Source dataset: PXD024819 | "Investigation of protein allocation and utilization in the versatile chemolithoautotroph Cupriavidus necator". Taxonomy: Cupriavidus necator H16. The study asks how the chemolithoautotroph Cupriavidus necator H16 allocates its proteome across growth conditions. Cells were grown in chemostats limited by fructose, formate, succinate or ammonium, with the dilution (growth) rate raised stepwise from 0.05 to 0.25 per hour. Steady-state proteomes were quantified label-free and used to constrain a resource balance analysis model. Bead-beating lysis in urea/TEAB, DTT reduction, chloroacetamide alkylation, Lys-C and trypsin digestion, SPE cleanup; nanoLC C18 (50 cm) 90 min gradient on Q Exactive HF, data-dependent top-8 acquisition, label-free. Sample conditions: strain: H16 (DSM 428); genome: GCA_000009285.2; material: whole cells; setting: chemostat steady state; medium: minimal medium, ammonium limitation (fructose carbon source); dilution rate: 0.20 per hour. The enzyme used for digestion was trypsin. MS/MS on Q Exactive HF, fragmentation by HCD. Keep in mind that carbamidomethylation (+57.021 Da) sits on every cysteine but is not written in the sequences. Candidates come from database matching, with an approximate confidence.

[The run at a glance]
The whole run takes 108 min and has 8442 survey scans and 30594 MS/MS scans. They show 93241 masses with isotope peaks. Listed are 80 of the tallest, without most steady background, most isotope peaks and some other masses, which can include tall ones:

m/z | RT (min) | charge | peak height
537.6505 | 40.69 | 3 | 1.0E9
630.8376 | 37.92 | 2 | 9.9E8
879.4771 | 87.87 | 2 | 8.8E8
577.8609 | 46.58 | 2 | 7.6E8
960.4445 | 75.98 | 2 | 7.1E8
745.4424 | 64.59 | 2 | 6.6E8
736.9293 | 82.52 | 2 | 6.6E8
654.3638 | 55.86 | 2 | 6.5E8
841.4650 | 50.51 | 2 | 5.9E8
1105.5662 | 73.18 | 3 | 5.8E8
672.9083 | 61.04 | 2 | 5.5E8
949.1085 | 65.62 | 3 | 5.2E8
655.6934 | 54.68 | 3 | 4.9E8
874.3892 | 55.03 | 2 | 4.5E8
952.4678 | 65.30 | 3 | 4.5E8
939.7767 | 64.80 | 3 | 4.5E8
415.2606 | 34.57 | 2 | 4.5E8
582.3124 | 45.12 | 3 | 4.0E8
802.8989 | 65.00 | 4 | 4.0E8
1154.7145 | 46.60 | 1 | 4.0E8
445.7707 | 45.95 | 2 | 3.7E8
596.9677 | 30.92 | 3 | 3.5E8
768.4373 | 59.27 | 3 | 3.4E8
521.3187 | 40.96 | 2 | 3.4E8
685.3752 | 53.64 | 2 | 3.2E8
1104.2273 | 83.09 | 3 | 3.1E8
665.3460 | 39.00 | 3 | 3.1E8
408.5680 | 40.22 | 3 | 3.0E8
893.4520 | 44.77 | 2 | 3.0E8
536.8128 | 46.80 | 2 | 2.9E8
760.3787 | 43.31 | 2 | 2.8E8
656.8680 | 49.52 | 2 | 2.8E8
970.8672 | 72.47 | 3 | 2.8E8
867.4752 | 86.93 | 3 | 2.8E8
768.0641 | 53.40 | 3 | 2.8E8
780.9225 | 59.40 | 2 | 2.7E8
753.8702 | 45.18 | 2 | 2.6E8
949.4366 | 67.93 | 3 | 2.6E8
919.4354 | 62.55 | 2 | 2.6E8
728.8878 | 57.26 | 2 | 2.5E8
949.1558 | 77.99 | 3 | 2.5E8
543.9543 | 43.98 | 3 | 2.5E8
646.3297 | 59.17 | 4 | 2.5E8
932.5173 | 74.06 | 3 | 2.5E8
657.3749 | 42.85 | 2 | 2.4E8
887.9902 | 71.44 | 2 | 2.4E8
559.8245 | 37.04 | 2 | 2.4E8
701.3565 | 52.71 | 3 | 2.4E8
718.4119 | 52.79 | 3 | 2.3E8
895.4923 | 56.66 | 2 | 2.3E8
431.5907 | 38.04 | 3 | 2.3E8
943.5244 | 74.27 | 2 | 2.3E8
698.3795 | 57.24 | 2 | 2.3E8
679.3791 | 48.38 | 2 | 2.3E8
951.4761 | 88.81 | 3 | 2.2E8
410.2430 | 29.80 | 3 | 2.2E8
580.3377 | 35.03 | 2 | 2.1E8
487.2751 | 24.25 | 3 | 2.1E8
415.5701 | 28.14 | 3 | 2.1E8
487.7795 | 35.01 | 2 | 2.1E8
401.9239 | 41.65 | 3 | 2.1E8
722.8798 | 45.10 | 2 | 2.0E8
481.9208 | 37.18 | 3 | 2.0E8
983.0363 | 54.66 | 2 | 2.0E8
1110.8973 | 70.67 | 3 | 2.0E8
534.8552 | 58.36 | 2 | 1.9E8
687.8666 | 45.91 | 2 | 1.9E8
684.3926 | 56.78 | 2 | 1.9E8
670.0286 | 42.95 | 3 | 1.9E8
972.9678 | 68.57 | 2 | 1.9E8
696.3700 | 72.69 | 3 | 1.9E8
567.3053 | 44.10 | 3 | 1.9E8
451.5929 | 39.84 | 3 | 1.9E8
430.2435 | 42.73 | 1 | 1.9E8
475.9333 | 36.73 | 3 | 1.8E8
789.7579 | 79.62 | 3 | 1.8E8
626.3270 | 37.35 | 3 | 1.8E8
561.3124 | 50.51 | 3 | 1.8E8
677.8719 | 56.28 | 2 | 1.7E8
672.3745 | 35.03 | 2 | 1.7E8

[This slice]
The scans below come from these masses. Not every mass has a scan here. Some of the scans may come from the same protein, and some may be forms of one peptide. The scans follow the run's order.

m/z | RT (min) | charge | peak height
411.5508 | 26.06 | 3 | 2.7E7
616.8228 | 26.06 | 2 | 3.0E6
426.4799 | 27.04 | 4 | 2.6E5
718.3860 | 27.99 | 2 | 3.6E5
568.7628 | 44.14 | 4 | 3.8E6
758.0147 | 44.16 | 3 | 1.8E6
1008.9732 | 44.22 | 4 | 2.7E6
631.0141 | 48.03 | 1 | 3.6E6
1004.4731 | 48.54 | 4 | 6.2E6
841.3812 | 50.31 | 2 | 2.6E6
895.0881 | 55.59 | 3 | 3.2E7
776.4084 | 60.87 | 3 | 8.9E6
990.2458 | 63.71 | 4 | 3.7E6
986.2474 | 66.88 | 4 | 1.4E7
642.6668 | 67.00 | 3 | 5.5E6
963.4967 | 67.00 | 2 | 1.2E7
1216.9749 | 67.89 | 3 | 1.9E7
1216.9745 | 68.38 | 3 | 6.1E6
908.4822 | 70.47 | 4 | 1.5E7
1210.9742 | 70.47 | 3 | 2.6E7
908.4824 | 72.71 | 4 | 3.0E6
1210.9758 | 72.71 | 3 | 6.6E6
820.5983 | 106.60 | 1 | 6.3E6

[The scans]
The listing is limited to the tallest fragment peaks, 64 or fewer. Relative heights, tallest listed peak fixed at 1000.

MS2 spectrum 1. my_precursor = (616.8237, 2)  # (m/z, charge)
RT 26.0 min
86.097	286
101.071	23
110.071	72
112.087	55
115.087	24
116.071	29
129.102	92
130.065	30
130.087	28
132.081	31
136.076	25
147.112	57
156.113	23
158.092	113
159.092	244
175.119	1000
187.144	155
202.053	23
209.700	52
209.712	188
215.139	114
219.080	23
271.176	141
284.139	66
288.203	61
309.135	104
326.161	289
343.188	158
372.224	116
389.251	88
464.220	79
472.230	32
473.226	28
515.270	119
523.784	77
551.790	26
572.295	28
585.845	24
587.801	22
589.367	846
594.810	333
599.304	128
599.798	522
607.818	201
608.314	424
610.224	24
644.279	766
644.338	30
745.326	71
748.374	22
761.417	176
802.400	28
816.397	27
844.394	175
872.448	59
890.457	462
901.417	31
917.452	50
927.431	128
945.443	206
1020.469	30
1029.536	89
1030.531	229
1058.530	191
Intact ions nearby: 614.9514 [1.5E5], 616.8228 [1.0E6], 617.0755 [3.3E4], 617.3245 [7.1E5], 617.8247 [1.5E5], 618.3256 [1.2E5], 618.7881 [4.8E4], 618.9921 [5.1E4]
Candidate: WREGDTVTIR [99%]
Source protein: Copper resistance protein A, multi-copper oxidase (copA, Q0JZ57)
Ions assigned: 175.12 -> y1 | 288.20 -> y2 | 389.25 -> y3 | 589.37 -> y5 | 761.42 -> y7 | 890.46 -> y8 | 523.78 -> y9++ | 343.19 -> b2 | 472.23 -> b3 | 644.28 -> b5 | 745.33 -> b6 | 844.39 -> b7 | 945.44 -> b8 | 473.23 -> b8++ | 1058.53 -> b9 | 158.09 -> y1-NH3 | 271.18 -> y2-NH3 | 372.22 -> y3-NH3 | 872.45 -> y8-H2O | 1029.54 -> y9-NH3 | 515.27 -> y9-NH3++ | 326.16 -> b2-NH3 | 927.43 -> b8-H2O | 464.22 -> b8-H2O++ | 816.40 -> a7 | 917.45 -> a8 | 1030.53 -> a9 | 607.82 -> precursor-H2O++ | 608.31 -> precursor-NH3++ | 187.14 -> int. TI-CO | 215.14 -> int. TI | 86.10 -> imm. L/I | 112.09 -> imm. R-NH3 | 159.09 -> imm. W

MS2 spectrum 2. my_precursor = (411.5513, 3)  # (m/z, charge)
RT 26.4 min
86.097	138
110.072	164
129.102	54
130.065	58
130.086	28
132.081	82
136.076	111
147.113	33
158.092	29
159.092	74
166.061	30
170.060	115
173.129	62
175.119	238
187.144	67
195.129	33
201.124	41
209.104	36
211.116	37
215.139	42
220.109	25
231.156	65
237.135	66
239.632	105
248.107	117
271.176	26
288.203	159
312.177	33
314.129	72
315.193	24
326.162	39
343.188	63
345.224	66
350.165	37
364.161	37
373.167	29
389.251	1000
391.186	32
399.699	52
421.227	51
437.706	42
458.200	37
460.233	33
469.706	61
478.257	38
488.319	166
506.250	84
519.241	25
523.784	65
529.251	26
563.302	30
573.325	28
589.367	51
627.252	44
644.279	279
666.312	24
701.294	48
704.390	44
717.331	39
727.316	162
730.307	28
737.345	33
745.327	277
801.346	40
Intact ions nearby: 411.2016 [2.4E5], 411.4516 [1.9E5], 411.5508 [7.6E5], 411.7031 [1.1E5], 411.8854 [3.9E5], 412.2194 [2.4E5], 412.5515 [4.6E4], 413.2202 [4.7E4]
Same neutral mass as scan 1, in a different charge state and at about the same time. Shared peaks include scan 1's b2, b5, b6, y1, y2, y3, y5 and y9++.
Candidate: WREGDTVTIR [99%]
Source protein: Copper resistance protein A, multi-copper oxidase (copA, Q0JZ57)
Ions assigned: 175.12 -> y1 | 288.20 -> y2 | 389.25 -> y3 | 195.13 -> y3++ | 488.32 -> y4 | 589.37 -> y5 | 704.39 -> y6 | 523.78 -> y9++ | 343.19 -> b2 | 529.25 -> b4 | 644.28 -> b5 | 745.33 -> b6 | 373.17 -> b6++ | 158.09 -> y1-NH3 | 271.18 -> y2-NH3 | 326.16 -> b2-NH3 | 627.25 -> b5-NH3 | 314.13 -> b5-NH3++ | 727.32 -> b6-H2O | 364.16 -> b6-H2O++ | 315.19 -> a2 | 717.33 -> a6 | 173.13 -> int. TV-CO | 187.14 -> int. TI-CO | 201.12 -> int. TV | 215.14 -> int. TI | 458.20 -> int. REGD | 86.10 -> imm. L/I | 159.09 -> imm. W

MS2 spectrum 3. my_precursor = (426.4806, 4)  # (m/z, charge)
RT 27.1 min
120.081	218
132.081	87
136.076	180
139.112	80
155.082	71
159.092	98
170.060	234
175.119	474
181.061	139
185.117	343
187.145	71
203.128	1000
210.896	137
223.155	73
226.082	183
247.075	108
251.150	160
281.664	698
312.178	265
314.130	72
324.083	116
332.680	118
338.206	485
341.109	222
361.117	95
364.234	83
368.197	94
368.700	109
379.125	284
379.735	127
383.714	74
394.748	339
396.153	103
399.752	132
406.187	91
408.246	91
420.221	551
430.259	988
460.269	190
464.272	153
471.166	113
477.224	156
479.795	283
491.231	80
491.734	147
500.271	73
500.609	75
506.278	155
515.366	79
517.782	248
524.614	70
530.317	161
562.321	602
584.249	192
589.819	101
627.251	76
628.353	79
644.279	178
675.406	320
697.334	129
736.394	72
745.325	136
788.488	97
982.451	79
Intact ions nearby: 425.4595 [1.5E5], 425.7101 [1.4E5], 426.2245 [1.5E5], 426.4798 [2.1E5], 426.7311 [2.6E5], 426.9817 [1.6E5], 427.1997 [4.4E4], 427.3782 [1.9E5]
Compared with scan 1, this peptide measures about 470.26 Da heavier. Recurring here: scan 1's b5, b6 and y1.
Candidate: WREGDTVTIRVTNR [90%]
Source protein: Copper resistance protein A, multi-copper oxidase (copA, Q0JZ57)
Ions assigned: 175.12 -> y1 | 379.74 -> y6++ | 430.26 -> y7++ | 479.80 -> y8++ | 530.32 -> y9++ | 506.28 -> y13+++ | 644.28 -> b5 | 745.33 -> b6 | 628.35 -> y5-NH3 | 627.25 -> b5-NH3 | 314.13 -> b5-NH3++ | 159.09 -> imm. W

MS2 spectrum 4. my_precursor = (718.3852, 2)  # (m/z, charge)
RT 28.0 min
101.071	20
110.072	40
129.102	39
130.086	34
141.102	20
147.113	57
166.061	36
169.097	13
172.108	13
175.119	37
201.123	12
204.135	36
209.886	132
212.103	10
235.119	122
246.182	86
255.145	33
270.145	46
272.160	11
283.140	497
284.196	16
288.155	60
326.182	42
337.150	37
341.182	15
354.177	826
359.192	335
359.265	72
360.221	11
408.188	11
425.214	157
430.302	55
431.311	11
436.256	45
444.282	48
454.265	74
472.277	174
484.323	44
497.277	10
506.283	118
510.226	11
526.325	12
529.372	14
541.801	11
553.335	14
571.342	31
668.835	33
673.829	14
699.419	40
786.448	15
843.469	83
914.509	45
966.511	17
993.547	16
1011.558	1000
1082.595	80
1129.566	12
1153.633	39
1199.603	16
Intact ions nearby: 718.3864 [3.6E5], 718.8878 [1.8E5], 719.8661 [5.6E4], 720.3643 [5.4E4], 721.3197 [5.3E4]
Candidate: (+26)-AGQAAPAGSGSAPVLR [85%]; none of these [15%]
Source protein: Copper resistance protein A, multi-copper oxidase (copA, Q0JZ57)
Ions assigned: 175.12 -> y1 | 484.32 -> y4 | 699.42 -> y7 | 786.45 -> y8 | 843.47 -> y9 | 914.51 -> y10 | 1011.56 -> y11 | 506.28 -> y11++ | 1082.60 -> y12 | 541.80 -> y12++ | 1153.63 -> y13 | 283.14 -> b3 | 354.18 -> b4 | 425.21 -> b5 | 993.55 -> y11-H2O | 497.28 -> y11-H2O++ | 337.15 -> b4-NH3 | 408.19 -> b5-NH3 | 255.15 -> a3 | 326.18 -> a4 | 141.10 -> int. AP-CO | 169.10 -> int. AP | 101.07 -> imm. Q

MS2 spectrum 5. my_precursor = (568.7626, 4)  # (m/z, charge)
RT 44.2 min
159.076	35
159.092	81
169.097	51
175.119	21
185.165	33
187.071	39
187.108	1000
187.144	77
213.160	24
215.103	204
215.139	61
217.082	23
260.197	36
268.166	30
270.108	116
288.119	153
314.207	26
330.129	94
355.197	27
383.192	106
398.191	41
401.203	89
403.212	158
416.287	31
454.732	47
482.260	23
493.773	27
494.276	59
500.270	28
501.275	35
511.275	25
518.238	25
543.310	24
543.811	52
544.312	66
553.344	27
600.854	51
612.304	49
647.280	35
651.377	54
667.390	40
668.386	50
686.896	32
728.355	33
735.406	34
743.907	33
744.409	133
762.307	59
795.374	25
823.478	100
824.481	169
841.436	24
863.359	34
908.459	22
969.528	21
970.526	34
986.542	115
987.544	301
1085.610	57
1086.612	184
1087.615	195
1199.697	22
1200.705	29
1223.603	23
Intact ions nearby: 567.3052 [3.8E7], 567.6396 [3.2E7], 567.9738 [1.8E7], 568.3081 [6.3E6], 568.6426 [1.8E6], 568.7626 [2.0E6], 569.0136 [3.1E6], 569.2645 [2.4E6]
Candidate: ADRDHTVLLSDWTDEDPMR [90%]
Source protein: Copper resistance protein A, multi-copper oxidase (copA, Q0JZ57)
Ions assigned: 175.12 -> y1 | 403.21 -> y3 | 518.24 -> y4 | 647.28 -> y5 | 762.31 -> y6 | 863.36 -> y7 | 187.07 -> b2 | 795.37 -> b7 | 398.19 -> b7++ | 908.46 -> b8 | 454.73 -> b8++ | 511.28 -> b9++ | 1223.60 -> b11 | 612.30 -> b11++ | 159.08 -> a2 | 159.09 -> imm. W
Likely interfering peptide: DVDATIVYGVNHGVLK, 3+, precursor 567.31. Ions: 215.10 -> b2 | 260.20 -> y2 | 330.13 -> b3 | 416.29 -> y4 | 553.34 -> y5 | 667.39 -> y6 | 823.48 -> y8 | 986.54 -> y9 | 1085.61 -> y10

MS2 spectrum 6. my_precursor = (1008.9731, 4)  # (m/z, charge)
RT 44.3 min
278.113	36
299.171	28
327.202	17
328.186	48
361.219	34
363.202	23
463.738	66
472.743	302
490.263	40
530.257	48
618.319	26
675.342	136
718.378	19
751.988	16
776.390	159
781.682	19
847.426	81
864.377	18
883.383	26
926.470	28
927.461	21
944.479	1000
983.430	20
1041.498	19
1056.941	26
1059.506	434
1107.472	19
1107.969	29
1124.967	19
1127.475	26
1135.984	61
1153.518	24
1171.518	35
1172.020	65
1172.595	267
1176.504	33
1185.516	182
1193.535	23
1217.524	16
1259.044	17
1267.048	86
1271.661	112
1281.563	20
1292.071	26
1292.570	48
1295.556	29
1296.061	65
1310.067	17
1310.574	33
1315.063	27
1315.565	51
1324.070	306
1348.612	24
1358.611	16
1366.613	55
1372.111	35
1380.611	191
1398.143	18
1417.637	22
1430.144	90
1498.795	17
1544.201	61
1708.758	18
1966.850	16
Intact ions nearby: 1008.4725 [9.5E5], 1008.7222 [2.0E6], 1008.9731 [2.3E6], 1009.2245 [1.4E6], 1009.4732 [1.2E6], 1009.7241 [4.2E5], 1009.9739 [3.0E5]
Candidate: VAQTGSYWYHSHSGFQEM(ox)TGVYGGIVIDPATGQESVR as its M+2 isotope [99%]
Source protein: Copper resistance protein A, multi-copper oxidase (copA, Q0JZ57)
Ions assigned: 361.22 -> y3 | 490.26 -> y4 | 618.32 -> y5 | 675.34 -> y6 | 776.39 -> y7 | 847.43 -> y8 | 944.48 -> y9 | 472.74 -> y9++ | 1059.51 -> y10 | 530.26 -> y10++ | 1172.60 -> y11 | 1271.66 -> y12 | 1498.80 -> y15 | 299.17 -> b3 | 1193.54 -> b10 | 1417.64 -> b12 | 1708.76 -> b15 | 983.43 -> b17++ | 1056.94 -> b18++ | 1107.47 -> b19++ | 1135.98 -> b20++ | 1185.52 -> b21++ | 1267.05 -> b22++ | 1295.56 -> b23++ | 1324.07 -> b24++ | 1380.61 -> b25++ | 1430.14 -> b26++ | 1544.20 -> b28++ | 926.47 -> y9-H2O | 927.46 -> y9-NH3 | 463.74 -> y9-H2O++ | 1041.50 -> y10-H2O | 1176.50 -> b10-NH3 | 1127.48 -> b20-NH3++ | 1315.06 -> b24-H2O++ | 1315.57 -> b24-NH3++ | 278.11 -> int. YGG | 327.20 -> int. GGIV | 328.19 -> int. VID | 1107.97 -> b19++ 13C | 1296.06 -> b23++ 13C

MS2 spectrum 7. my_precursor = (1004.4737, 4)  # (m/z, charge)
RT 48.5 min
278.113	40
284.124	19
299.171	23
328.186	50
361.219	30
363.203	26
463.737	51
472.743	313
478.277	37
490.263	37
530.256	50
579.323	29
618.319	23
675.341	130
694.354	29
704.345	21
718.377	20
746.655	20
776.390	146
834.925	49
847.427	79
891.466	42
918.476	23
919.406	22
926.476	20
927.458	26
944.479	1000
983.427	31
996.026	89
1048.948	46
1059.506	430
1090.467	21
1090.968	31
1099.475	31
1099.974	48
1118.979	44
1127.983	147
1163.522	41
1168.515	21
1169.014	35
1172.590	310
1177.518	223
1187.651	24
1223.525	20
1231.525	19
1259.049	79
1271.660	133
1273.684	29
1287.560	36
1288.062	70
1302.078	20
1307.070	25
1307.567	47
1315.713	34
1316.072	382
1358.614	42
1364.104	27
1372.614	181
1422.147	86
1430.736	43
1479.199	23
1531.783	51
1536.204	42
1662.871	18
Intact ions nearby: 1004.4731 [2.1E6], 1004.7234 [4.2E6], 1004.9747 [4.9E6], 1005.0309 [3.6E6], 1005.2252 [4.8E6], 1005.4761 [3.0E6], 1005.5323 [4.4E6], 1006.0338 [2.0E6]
Candidate: VAQTGSYWYHSHSGFQEMTGVYGGIVIDPATGQESVR [99%]
Source protein: Copper resistance protein A, multi-copper oxidase (copA, Q0JZ57)
Ions assigned: 361.22 -> y3 | 490.26 -> y4 | 618.32 -> y5 | 675.34 -> y6 | 776.39 -> y7 | 847.43 -> y8 | 944.48 -> y9 | 472.74 -> y9++ | 1059.51 -> y10 | 530.26 -> y10++ | 1172.59 -> y11 | 1271.66 -> y12 | 299.17 -> b3 | 983.43 -> b17++ | 1048.95 -> b18++ | 1099.48 -> b19++ | 1127.98 -> b20++ | 1177.52 -> b21++ | 1259.05 -> b22++ | 1287.56 -> b23++ | 1316.07 -> b24++ | 1372.61 -> b25++ | 1422.15 -> b26++ | 1536.20 -> b28++ | 926.48 -> y9-H2O | 927.46 -> y9-NH3 | 463.74 -> y9-H2O++ | 1090.47 -> b19-H2O++ | 1090.97 -> b19-NH3++ | 1118.98 -> b20-H2O++ | 1168.52 -> b21-H2O++ | 1169.01 -> b21-NH3++ | 1307.07 -> b24-H2O++ | 1307.57 -> b24-NH3++ | 1364.10 -> b25-NH3++ | 278.11 -> int. YGG | 284.12 -> int. DPA | 328.19 -> int. VID | 1099.97 -> b19++ 13C | 1288.06 -> b23++ 13C

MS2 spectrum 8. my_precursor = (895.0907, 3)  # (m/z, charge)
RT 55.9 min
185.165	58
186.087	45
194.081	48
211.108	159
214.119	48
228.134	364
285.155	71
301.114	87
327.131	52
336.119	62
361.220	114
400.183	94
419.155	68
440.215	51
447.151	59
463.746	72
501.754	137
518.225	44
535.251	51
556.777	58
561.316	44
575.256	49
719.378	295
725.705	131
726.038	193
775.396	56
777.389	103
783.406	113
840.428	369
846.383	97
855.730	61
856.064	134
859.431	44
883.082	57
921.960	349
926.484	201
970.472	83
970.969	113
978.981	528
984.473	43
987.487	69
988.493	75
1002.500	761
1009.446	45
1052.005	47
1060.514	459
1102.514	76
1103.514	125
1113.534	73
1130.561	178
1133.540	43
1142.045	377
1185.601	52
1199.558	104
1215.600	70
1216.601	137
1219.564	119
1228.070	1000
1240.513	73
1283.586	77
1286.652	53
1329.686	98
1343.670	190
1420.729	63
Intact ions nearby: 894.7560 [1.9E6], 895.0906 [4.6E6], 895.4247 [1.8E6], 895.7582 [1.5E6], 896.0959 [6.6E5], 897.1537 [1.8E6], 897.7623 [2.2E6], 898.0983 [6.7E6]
Candidate: VQGDYYNYNQPTVVDFFRDVSR as its M+1 isotope [99%]
Source protein: Copper resistance protein A, multi-copper oxidase (copA, Q0JZ57)
Ions assigned: 361.22 -> y3 | 926.48 -> y7 | 463.75 -> y7++ | 719.38 -> y12++ | 783.41 -> y13++ | 840.43 -> y14++ | 921.96 -> y15++ | 978.98 -> y16++ | 1060.51 -> y17++ | 1142.05 -> y18++ | 1199.56 -> y19++ | 1228.07 -> y20++ | 228.13 -> b2 | 285.16 -> b3 | 400.18 -> b4 | 1420.73 -> y12-NH3 | 970.47 -> y16-NH3++ | 1052.01 -> y17-NH3++ | 1133.54 -> y18-NH3++ | 1219.56 -> y20-NH3++ | 1283.59 -> y21-NH3++ | 211.11 -> b2-NH3 | 186.09 -> int. QG | 301.11 -> int. QGD | 336.12 -> int. GDY | 970.97 -> y16-NH3++ 13C

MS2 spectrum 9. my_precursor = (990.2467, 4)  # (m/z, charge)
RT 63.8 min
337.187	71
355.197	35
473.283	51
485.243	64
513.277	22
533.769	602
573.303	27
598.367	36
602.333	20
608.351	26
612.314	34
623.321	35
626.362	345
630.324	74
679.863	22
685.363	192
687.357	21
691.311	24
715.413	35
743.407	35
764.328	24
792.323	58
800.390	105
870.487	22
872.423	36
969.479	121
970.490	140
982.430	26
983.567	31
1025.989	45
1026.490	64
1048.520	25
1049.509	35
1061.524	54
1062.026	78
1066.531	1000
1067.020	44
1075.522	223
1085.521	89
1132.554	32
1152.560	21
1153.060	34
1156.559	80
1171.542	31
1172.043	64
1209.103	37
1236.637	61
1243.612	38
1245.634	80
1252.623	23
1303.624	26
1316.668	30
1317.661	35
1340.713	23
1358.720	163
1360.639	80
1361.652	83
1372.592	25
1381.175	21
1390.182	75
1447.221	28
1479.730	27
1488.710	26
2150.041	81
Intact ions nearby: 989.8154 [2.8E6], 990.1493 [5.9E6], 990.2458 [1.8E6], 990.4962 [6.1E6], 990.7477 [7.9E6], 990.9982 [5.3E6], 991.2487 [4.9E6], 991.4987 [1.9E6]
Candidate: EATSIHWHGIILPFEM(ox)DGVPGISFAGIPPGQTFTYR [90%]
Source protein: Copper resistance protein A, multi-copper oxidase (copA, Q0JZ57)
Ions assigned: 872.42 -> y7 | 969.48 -> y8 | 485.24 -> y8++ | 1066.53 -> y9 | 533.77 -> y9++ | 1236.64 -> y11 | 1132.55 -> b10 | 1245.63 -> b11 | 623.32 -> b11++ | 1358.72 -> b12 | 679.86 -> b12++ | 1025.99 -> b18++ | 2150.04 -> b19 | 1075.52 -> b19++ | 1152.56 -> b21++ | 1209.10 -> b22++ | 1252.62 -> b23++ | 1390.18 -> b26++ | 1048.52 -> b30+++ | 1049.51 -> y9-NH3 | 1340.71 -> b12-H2O | 1243.61 -> b23-H2O++ | 1381.18 -> b26-H2O++ | 355.20 -> int. PGIS | 573.30 -> int. PGISFA | 970.49 -> y8 13C | 1026.49 -> b18++ 13C | 1153.06 -> b21++ 13C

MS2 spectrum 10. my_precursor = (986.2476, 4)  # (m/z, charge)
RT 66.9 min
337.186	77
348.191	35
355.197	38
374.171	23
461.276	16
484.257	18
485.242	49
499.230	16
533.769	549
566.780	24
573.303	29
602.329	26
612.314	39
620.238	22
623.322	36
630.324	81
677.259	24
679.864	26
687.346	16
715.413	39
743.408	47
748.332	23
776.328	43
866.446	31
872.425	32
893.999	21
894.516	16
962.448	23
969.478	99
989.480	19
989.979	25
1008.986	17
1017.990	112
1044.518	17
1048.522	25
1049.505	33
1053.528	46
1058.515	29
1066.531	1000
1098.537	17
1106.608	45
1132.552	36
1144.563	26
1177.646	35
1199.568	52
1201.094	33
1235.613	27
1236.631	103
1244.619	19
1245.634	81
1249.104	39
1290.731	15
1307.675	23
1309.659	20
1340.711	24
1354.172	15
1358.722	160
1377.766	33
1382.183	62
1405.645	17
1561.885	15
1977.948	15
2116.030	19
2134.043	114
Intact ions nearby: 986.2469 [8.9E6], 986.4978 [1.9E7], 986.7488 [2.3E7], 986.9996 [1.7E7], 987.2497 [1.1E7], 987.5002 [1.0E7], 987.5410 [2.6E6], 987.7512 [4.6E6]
Relative to scan 9, the neutral mass is about 16.00 Da lighter. The peaks in common include scan 9's b12, b12++, y7, y8, y8++, y9, y9++ and y11. Shifted by that mass, divided by the ion's charge: that scan's b18++ to 1017.99, b19 to 2134.04, b21++ to 1144.56, b22++ to 1201.09, b23++ to 1244.62.
Candidate: EATSIHWHGIILPFEMDGVPGISFAGIPPGQTFTYR [99%]
Source protein: Copper resistance protein A, multi-copper oxidase (copA, Q0JZ57)
Ions assigned: 687.35 -> y5 | 872.43 -> y7 | 969.48 -> y8 | 485.24 -> y8++ | 1066.53 -> y9 | 533.77 -> y9++ | 1236.63 -> y11 | 1307.68 -> y12 | 962.45 -> b8 | 1132.55 -> b10 | 566.78 -> b10++ | 1245.63 -> b11 | 623.32 -> b11++ | 1358.72 -> b12 | 679.86 -> b12++ | 866.45 -> b15++ | 1977.95 -> b17 | 989.48 -> b17++ | 1017.99 -> b18++ | 2134.04 -> b19 | 1144.56 -> b21++ | 1201.09 -> b22++ | 1244.62 -> b23++ | 1382.18 -> b26++ | 1048.52 -> y9-H2O | 1049.51 -> y9-NH3 | 1340.71 -> b12-H2O | 1008.99 -> b18-H2O++ | 2116.03 -> b19-H2O | 1058.52 -> b19-H2O++ | 1235.61 -> b23-H2O++ | 348.19 -> int. ISF | 355.20 -> int. PGIS | 374.17 -> int. PFE | 573.30 -> int. PGISFA | 620.24 -> int. PFEMD | 677.26 -> int. PFEMDG | 989.98 -> b17++ 13C

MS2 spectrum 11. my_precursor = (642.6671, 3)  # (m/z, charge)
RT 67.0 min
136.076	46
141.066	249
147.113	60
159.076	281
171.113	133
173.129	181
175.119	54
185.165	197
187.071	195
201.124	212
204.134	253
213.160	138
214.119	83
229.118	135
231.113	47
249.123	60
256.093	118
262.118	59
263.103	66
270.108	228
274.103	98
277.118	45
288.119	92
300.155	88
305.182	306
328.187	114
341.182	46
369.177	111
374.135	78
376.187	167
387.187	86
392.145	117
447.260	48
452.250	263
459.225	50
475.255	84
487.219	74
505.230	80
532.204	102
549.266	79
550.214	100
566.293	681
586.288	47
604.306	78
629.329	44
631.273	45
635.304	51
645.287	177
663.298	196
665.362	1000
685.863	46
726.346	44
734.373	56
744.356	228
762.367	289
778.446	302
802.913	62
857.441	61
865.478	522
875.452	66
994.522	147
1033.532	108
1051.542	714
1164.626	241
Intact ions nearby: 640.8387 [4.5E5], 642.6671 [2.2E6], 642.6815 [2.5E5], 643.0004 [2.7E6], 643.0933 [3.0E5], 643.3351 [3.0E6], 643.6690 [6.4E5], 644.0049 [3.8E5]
Candidate: GTEFDLVIGESLVNFTGK [99%]
Source protein: Copper resistance protein A, multi-copper oxidase (copA, Q0JZ57)
Ions assigned: 147.11 -> y1 | 204.13 -> y2 | 305.18 -> y3 | 452.25 -> y4 | 566.29 -> y5 | 665.36 -> y6 | 778.45 -> y7 | 865.48 -> y8 | 994.52 -> y9 | 1051.54 -> y10 | 1164.63 -> y11 | 159.08 -> b2 | 288.12 -> b3 | 550.21 -> b5 | 663.30 -> b6 | 762.37 -> b7 | 875.45 -> b8 | 549.27 -> y5-NH3 | 1033.53 -> y10-H2O | 141.07 -> b2-H2O | 270.11 -> b3-H2O | 532.20 -> b5-H2O | 645.29 -> b6-H2O | 744.36 -> b7-H2O | 857.44 -> b8-H2O | 635.30 -> a6 | 734.37 -> a7 | 171.11 -> int. IG | 173.13 -> int. SL-CO | 185.17 -> int. LV-CO | 187.07 -> int. GE | 201.12 -> int. SL | 213.16 -> int. LV | 214.12 -> int. VN | 229.12 -> int. DL | 231.11 -> int. FT-H2O | 249.12 -> int. FT | 256.09 -> int. GES-H2O | 262.12 -> int. NF | 263.10 -> int. FD | 274.10 -> int. GES | 277.12 -> int. EF | 300.16 -> int. IGE | 328.19 -> int. DLV | 374.14 -> int. EFD-H2O | 376.19 -> int. FDL | 387.19 -> int. IGES | 392.15 -> int. EFD | 475.26 -> int. FDLV | 505.23 -> int. EFDL

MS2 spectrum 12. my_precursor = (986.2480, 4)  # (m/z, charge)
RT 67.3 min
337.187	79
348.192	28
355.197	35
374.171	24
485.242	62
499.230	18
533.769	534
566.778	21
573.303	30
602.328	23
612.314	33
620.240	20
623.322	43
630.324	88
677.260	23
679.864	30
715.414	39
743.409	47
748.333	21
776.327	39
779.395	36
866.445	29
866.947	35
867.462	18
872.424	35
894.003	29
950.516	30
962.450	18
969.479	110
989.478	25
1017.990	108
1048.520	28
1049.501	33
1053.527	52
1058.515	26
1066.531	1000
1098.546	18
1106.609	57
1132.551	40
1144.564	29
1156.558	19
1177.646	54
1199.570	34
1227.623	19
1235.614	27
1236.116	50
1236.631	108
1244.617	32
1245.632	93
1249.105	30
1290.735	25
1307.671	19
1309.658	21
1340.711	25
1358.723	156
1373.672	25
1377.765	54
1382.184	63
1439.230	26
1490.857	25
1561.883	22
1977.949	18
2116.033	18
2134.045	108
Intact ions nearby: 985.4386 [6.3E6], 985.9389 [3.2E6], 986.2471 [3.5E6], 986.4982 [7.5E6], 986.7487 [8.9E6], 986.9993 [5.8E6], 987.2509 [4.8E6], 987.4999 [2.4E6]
Same precursor as scan 10 and at about the same time. The peaks in common include that scan's b26++, y7, y8, y8++, y9, y9++, y11 and y12.
Candidate: EATSIHWHGIILPFEMDGVPGISFAGIPPGQTFTYR [90%]
Source protein: Copper resistance protein A, multi-copper oxidase (copA, Q0JZ57)
Ions assigned: 872.42 -> y7 | 969.48 -> y8 | 485.24 -> y8++ | 1066.53 -> y9 | 533.77 -> y9++ | 1236.63 -> y11 | 1307.67 -> y12 | 962.45 -> b8 | 1132.55 -> b10 | 566.78 -> b10++ | 1245.63 -> b11 | 623.32 -> b11++ | 1358.72 -> b12 | 679.86 -> b12++ | 866.45 -> b15++ | 1977.95 -> b17 | 989.48 -> b17++ | 1017.99 -> b18++ | 2134.05 -> b19 | 1144.56 -> b21++ | 1244.62 -> b23++ | 1382.18 -> b26++ | 1048.52 -> y9-H2O | 1049.50 -> y9-NH3 | 1227.62 -> b11-H2O | 1340.71 -> b12-H2O | 2116.03 -> b19-H2O | 1058.52 -> b19-H2O++ | 1235.61 -> b23-H2O++ | 348.19 -> int. ISF | 355.20 -> int. PGIS | 374.17 -> int. PFE | 573.30 -> int. PGISFA | 620.24 -> int. PFEMD | 677.26 -> int. PFEMDG | 866.95 -> b15++ 13C | 1236.12 -> b23-H2O++ 13C

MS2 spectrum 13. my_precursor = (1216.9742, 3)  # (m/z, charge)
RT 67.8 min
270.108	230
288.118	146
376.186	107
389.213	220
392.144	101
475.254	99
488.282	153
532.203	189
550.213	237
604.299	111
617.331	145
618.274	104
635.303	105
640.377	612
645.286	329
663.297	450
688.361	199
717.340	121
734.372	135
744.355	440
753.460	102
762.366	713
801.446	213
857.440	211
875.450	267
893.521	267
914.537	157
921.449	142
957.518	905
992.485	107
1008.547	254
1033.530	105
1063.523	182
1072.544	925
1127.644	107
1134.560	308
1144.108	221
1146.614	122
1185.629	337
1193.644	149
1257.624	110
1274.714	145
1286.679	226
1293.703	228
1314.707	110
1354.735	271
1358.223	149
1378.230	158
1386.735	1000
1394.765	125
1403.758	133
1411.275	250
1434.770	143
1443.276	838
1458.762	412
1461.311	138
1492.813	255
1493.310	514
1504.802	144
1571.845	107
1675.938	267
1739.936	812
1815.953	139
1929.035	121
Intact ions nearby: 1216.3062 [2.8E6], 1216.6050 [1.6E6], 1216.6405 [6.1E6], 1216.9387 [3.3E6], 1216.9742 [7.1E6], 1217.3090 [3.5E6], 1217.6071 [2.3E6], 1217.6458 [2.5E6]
Candidate: GTEFDLVIGESLVNFTGKPAIATTIN(deam)GM(ox)LPGPTLR as its M+2 isotope [90%]
Source protein: Copper resistance protein A, multi-copper oxidase (copA, Q0JZ57)
Ions assigned: 640.38 -> y6 | 753.46 -> y7 | 957.52 -> y9 | 1072.54 -> y10 | 1185.63 -> y11 | 1286.68 -> y12 | 1458.76 -> y14 | 1571.85 -> y15 | 1739.94 -> y17 | 1144.11 -> y22++ | 1193.64 -> y23++ | 1293.70 -> y25++ | 1358.22 -> y26++ | 1386.74 -> y27++ | 1443.28 -> y28++ | 1492.81 -> y29++ | 288.12 -> b3 | 550.21 -> b5 | 663.30 -> b6 | 762.37 -> b7 | 875.45 -> b8 | 893.52 -> y9-CH4SO | 1008.55 -> y10-CH4SO | 1394.77 -> y14-CH4SO | 1675.94 -> y17-CH4SO | 1354.74 -> y27-CH4SO++ | 1378.23 -> y27-NH3++ | 1411.28 -> y28-CH4SO++ | 1434.77 -> y28-NH3++ | 270.11 -> b3-H2O | 532.20 -> b5-H2O | 645.29 -> b6-H2O | 744.36 -> b7-H2O | 857.44 -> b8-H2O | 635.30 -> a6 | 734.37 -> a7 | 376.19 -> int. FDL | 392.14 -> int. EFD | 475.25 -> int. FDLV | 1493.31 -> y29++ 13C

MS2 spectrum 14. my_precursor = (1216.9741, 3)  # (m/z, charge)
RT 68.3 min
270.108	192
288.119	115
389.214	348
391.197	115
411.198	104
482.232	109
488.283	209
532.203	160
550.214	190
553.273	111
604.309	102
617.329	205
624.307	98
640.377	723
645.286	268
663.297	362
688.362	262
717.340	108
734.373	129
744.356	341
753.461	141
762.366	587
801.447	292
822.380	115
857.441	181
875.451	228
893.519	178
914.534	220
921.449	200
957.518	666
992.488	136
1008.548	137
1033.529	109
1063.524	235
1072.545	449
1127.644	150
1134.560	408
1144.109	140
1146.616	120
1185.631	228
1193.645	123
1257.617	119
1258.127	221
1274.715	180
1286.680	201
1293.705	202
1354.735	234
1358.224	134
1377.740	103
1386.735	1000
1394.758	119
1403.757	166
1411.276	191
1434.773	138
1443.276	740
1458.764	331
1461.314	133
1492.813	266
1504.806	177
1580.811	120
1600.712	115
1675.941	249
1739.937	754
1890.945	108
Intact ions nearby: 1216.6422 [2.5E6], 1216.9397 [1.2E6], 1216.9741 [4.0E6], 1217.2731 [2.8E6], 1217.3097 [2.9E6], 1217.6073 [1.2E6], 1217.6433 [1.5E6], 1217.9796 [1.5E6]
Candidate: GTEFDLVIGESLVNFTGKPAIATTIN(deam)GM(ox)LPGPTLR as its M+2 isotope [90%]
Source protein: Copper resistance protein A, multi-copper oxidase (copA, Q0JZ57)
Ions assigned: 640.38 -> y6 | 753.46 -> y7 | 957.52 -> y9 | 1072.55 -> y10 | 1185.63 -> y11 | 1286.68 -> y12 | 1458.76 -> y14 | 1739.94 -> y17 | 1144.11 -> y22++ | 1193.65 -> y23++ | 1293.71 -> y25++ | 1358.22 -> y26++ | 1386.74 -> y27++ | 1443.28 -> y28++ | 1492.81 -> y29++ | 288.12 -> b3 | 550.21 -> b5 | 663.30 -> b6 | 762.37 -> b7 | 875.45 -> b8 | 893.52 -> y9-CH4SO | 1008.55 -> y10-CH4SO | 1394.76 -> y14-CH4SO | 1675.94 -> y17-CH4SO | 1354.74 -> y27-CH4SO++ | 1377.74 -> y27-H2O++ | 1411.28 -> y28-CH4SO++ | 1434.77 -> y28-NH3++ | 270.11 -> b3-H2O | 532.20 -> b5-H2O | 645.29 -> b6-H2O | 744.36 -> b7-H2O | 857.44 -> b8-H2O | 1890.95 -> b18-NH3 | 734.37 -> a7

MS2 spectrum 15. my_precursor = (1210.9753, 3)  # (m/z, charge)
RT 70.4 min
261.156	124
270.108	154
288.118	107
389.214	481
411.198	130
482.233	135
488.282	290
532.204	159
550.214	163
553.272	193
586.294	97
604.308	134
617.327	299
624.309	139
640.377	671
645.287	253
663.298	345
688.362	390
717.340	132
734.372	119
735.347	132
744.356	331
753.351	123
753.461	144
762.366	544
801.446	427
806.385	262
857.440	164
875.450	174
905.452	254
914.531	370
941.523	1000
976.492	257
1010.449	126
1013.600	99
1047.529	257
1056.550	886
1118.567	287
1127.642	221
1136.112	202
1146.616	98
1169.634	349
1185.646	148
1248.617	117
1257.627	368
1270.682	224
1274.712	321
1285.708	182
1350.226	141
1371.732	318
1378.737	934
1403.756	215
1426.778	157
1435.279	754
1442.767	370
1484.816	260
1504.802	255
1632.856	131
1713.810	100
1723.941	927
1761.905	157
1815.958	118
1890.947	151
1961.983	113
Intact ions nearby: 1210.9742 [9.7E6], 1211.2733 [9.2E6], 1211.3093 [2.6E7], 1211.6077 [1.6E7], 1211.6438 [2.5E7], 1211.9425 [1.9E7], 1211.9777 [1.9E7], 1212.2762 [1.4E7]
Against scan 11, the neutral mass is about 1704.92 Da heavier. The peaks in common include that scan's b3, b5, b6, b7 and b8.
Candidate: GTEFDLVIGESLVNFTGKPAIATTIN(deam)GMLPGPTLR [99%]
Source protein: Copper resistance protein A, multi-copper oxidase (copA, Q0JZ57)
Ions assigned: 640.38 -> y6 | 753.46 -> y7 | 941.52 -> y9 | 1056.55 -> y10 | 1169.63 -> y11 | 1270.68 -> y12 | 1371.73 -> y13 | 1442.77 -> y14 | 1723.94 -> y17 | 1136.11 -> y22++ | 1185.65 -> y23++ | 1285.71 -> y25++ | 1350.23 -> y26++ | 1378.74 -> y27++ | 1435.28 -> y28++ | 1484.82 -> y29++ | 288.12 -> b3 | 550.21 -> b5 | 663.30 -> b6 | 762.37 -> b7 | 875.45 -> b8 | 270.11 -> b3-H2O | 532.20 -> b5-H2O | 645.29 -> b6-H2O | 744.36 -> b7-H2O | 857.44 -> b8-H2O | 1890.95 -> b18-NH3 | 734.37 -> a7 | 1815.96 -> precursor++

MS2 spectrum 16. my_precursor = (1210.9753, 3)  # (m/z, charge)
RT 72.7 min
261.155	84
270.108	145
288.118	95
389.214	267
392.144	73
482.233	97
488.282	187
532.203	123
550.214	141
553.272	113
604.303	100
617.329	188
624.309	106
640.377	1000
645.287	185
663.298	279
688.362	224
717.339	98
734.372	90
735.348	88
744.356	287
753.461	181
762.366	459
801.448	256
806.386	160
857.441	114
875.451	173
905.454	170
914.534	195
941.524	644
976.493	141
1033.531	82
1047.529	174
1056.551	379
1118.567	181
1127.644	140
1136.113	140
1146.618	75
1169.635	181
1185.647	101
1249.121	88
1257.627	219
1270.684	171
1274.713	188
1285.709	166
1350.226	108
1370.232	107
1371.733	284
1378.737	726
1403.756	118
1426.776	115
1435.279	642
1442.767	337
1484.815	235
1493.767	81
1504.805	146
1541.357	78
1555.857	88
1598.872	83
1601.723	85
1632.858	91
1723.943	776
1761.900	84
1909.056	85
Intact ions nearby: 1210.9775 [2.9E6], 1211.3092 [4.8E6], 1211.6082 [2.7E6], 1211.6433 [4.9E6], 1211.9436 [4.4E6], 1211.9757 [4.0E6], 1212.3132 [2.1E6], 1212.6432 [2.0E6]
The same precursor as scan 15, but 2 min later. The peaks in common include scan 15's y17, y22++, y23++, y25++, y26++, y27++, y28++ and y29++.
Candidate: GTEFDLVIGESLVNFTGKPAIATTIN(deam)GMLPGPTLR [99%]
Source protein: Copper resistance protein A, multi-copper oxidase (copA, Q0JZ57)
Ions assigned: 640.38 -> y6 | 753.46 -> y7 | 941.52 -> y9 | 1056.55 -> y10 | 1169.64 -> y11 | 1270.68 -> y12 | 1371.73 -> y13 | 1442.77 -> y14 | 1555.86 -> y15 | 1723.94 -> y17 | 1909.06 -> y19 | 1136.11 -> y22++ | 1185.65 -> y23++ | 1285.71 -> y25++ | 1350.23 -> y26++ | 1378.74 -> y27++ | 1435.28 -> y28++ | 1484.82 -> y29++ | 1541.36 -> y30++ | 1598.87 -> y31++ | 288.12 -> b3 | 550.21 -> b5 | 663.30 -> b6 | 762.37 -> b7 | 875.45 -> b8 | 1370.23 -> y27-NH3++ | 1426.78 -> y28-NH3++ | 270.11 -> b3-H2O | 532.20 -> b5-H2O | 645.29 -> b6-H2O | 744.36 -> b7-H2O | 857.44 -> b8-H2O | 734.37 -> a7 | 392.14 -> int. EFD

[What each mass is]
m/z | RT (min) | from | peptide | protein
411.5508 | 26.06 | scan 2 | WREGDTVTIR | copA
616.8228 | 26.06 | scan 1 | WREGDTVTIR | copA
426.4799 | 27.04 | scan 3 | WREGDTVTIRVTNR | copA
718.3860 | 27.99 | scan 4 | (+26)-AGQAAPAGSGSAPVLR | copA
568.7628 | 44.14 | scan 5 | ADRDHTVLLSDWTDEDPMR | copA
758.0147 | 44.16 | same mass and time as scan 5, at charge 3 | ADRDHTVLLSDWTDEDPMR | copA
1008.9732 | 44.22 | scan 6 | VAQTGSYWYHSHSGFQEM(ox)TGVYGGIVIDPATGQESVR as its M+2 isotope | copA
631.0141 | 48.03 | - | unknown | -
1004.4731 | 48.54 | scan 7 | VAQTGSYWYHSHSGFQEMTGVYGGIVIDPATGQESVR | copA
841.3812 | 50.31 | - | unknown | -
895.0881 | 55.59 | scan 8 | VQGDYYNYNQPTVVDFFRDVSR as its M+1 isotope | copA
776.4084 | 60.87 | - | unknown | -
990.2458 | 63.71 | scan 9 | EATSIHWHGIILPFEM(ox)DGVPGISFAGIPPGQTFTYR | copA
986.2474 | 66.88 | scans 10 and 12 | EATSIHWHGIILPFEMDGVPGISFAGIPPGQTFTYR | copA
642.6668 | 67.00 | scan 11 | GTEFDLVIGESLVNFTGK | copA
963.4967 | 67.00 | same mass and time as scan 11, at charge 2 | GTEFDLVIGESLVNFTGK | copA
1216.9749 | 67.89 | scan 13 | GTEFDLVIGESLVNFTGKPAIATTIN(deam)GM(ox)LPGPTLR as its M+2 isotope | copA
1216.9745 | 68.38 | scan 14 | GTEFDLVIGESLVNFTGKPAIATTIN(deam)GM(ox)LPGPTLR as its M+2 isotope | copA
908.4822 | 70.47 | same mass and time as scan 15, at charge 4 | GTEFDLVIGESLVNFTGKPAIATTIN(deam)GMLPGPTLR | copA
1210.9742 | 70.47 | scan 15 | GTEFDLVIGESLVNFTGKPAIATTIN(deam)GMLPGPTLR | copA
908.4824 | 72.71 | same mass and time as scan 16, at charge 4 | GTEFDLVIGESLVNFTGKPAIATTIN(deam)GMLPGPTLR | copA
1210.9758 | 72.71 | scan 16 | GTEFDLVIGESLVNFTGKPAIATTIN(deam)GMLPGPTLR | copA
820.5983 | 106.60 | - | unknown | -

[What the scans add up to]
- Scans 1, 2, 3, 4, 5, 6, 7, 8, 9, 10, 11, 12, 13, 14, 15 and 16: 9 peptides of Copper resistance protein A, multi-copper oxidase (copA, Q0JZ57). These scans cover residues 48-112, 115-150, 153-208 and 215-236 of its 614 residues.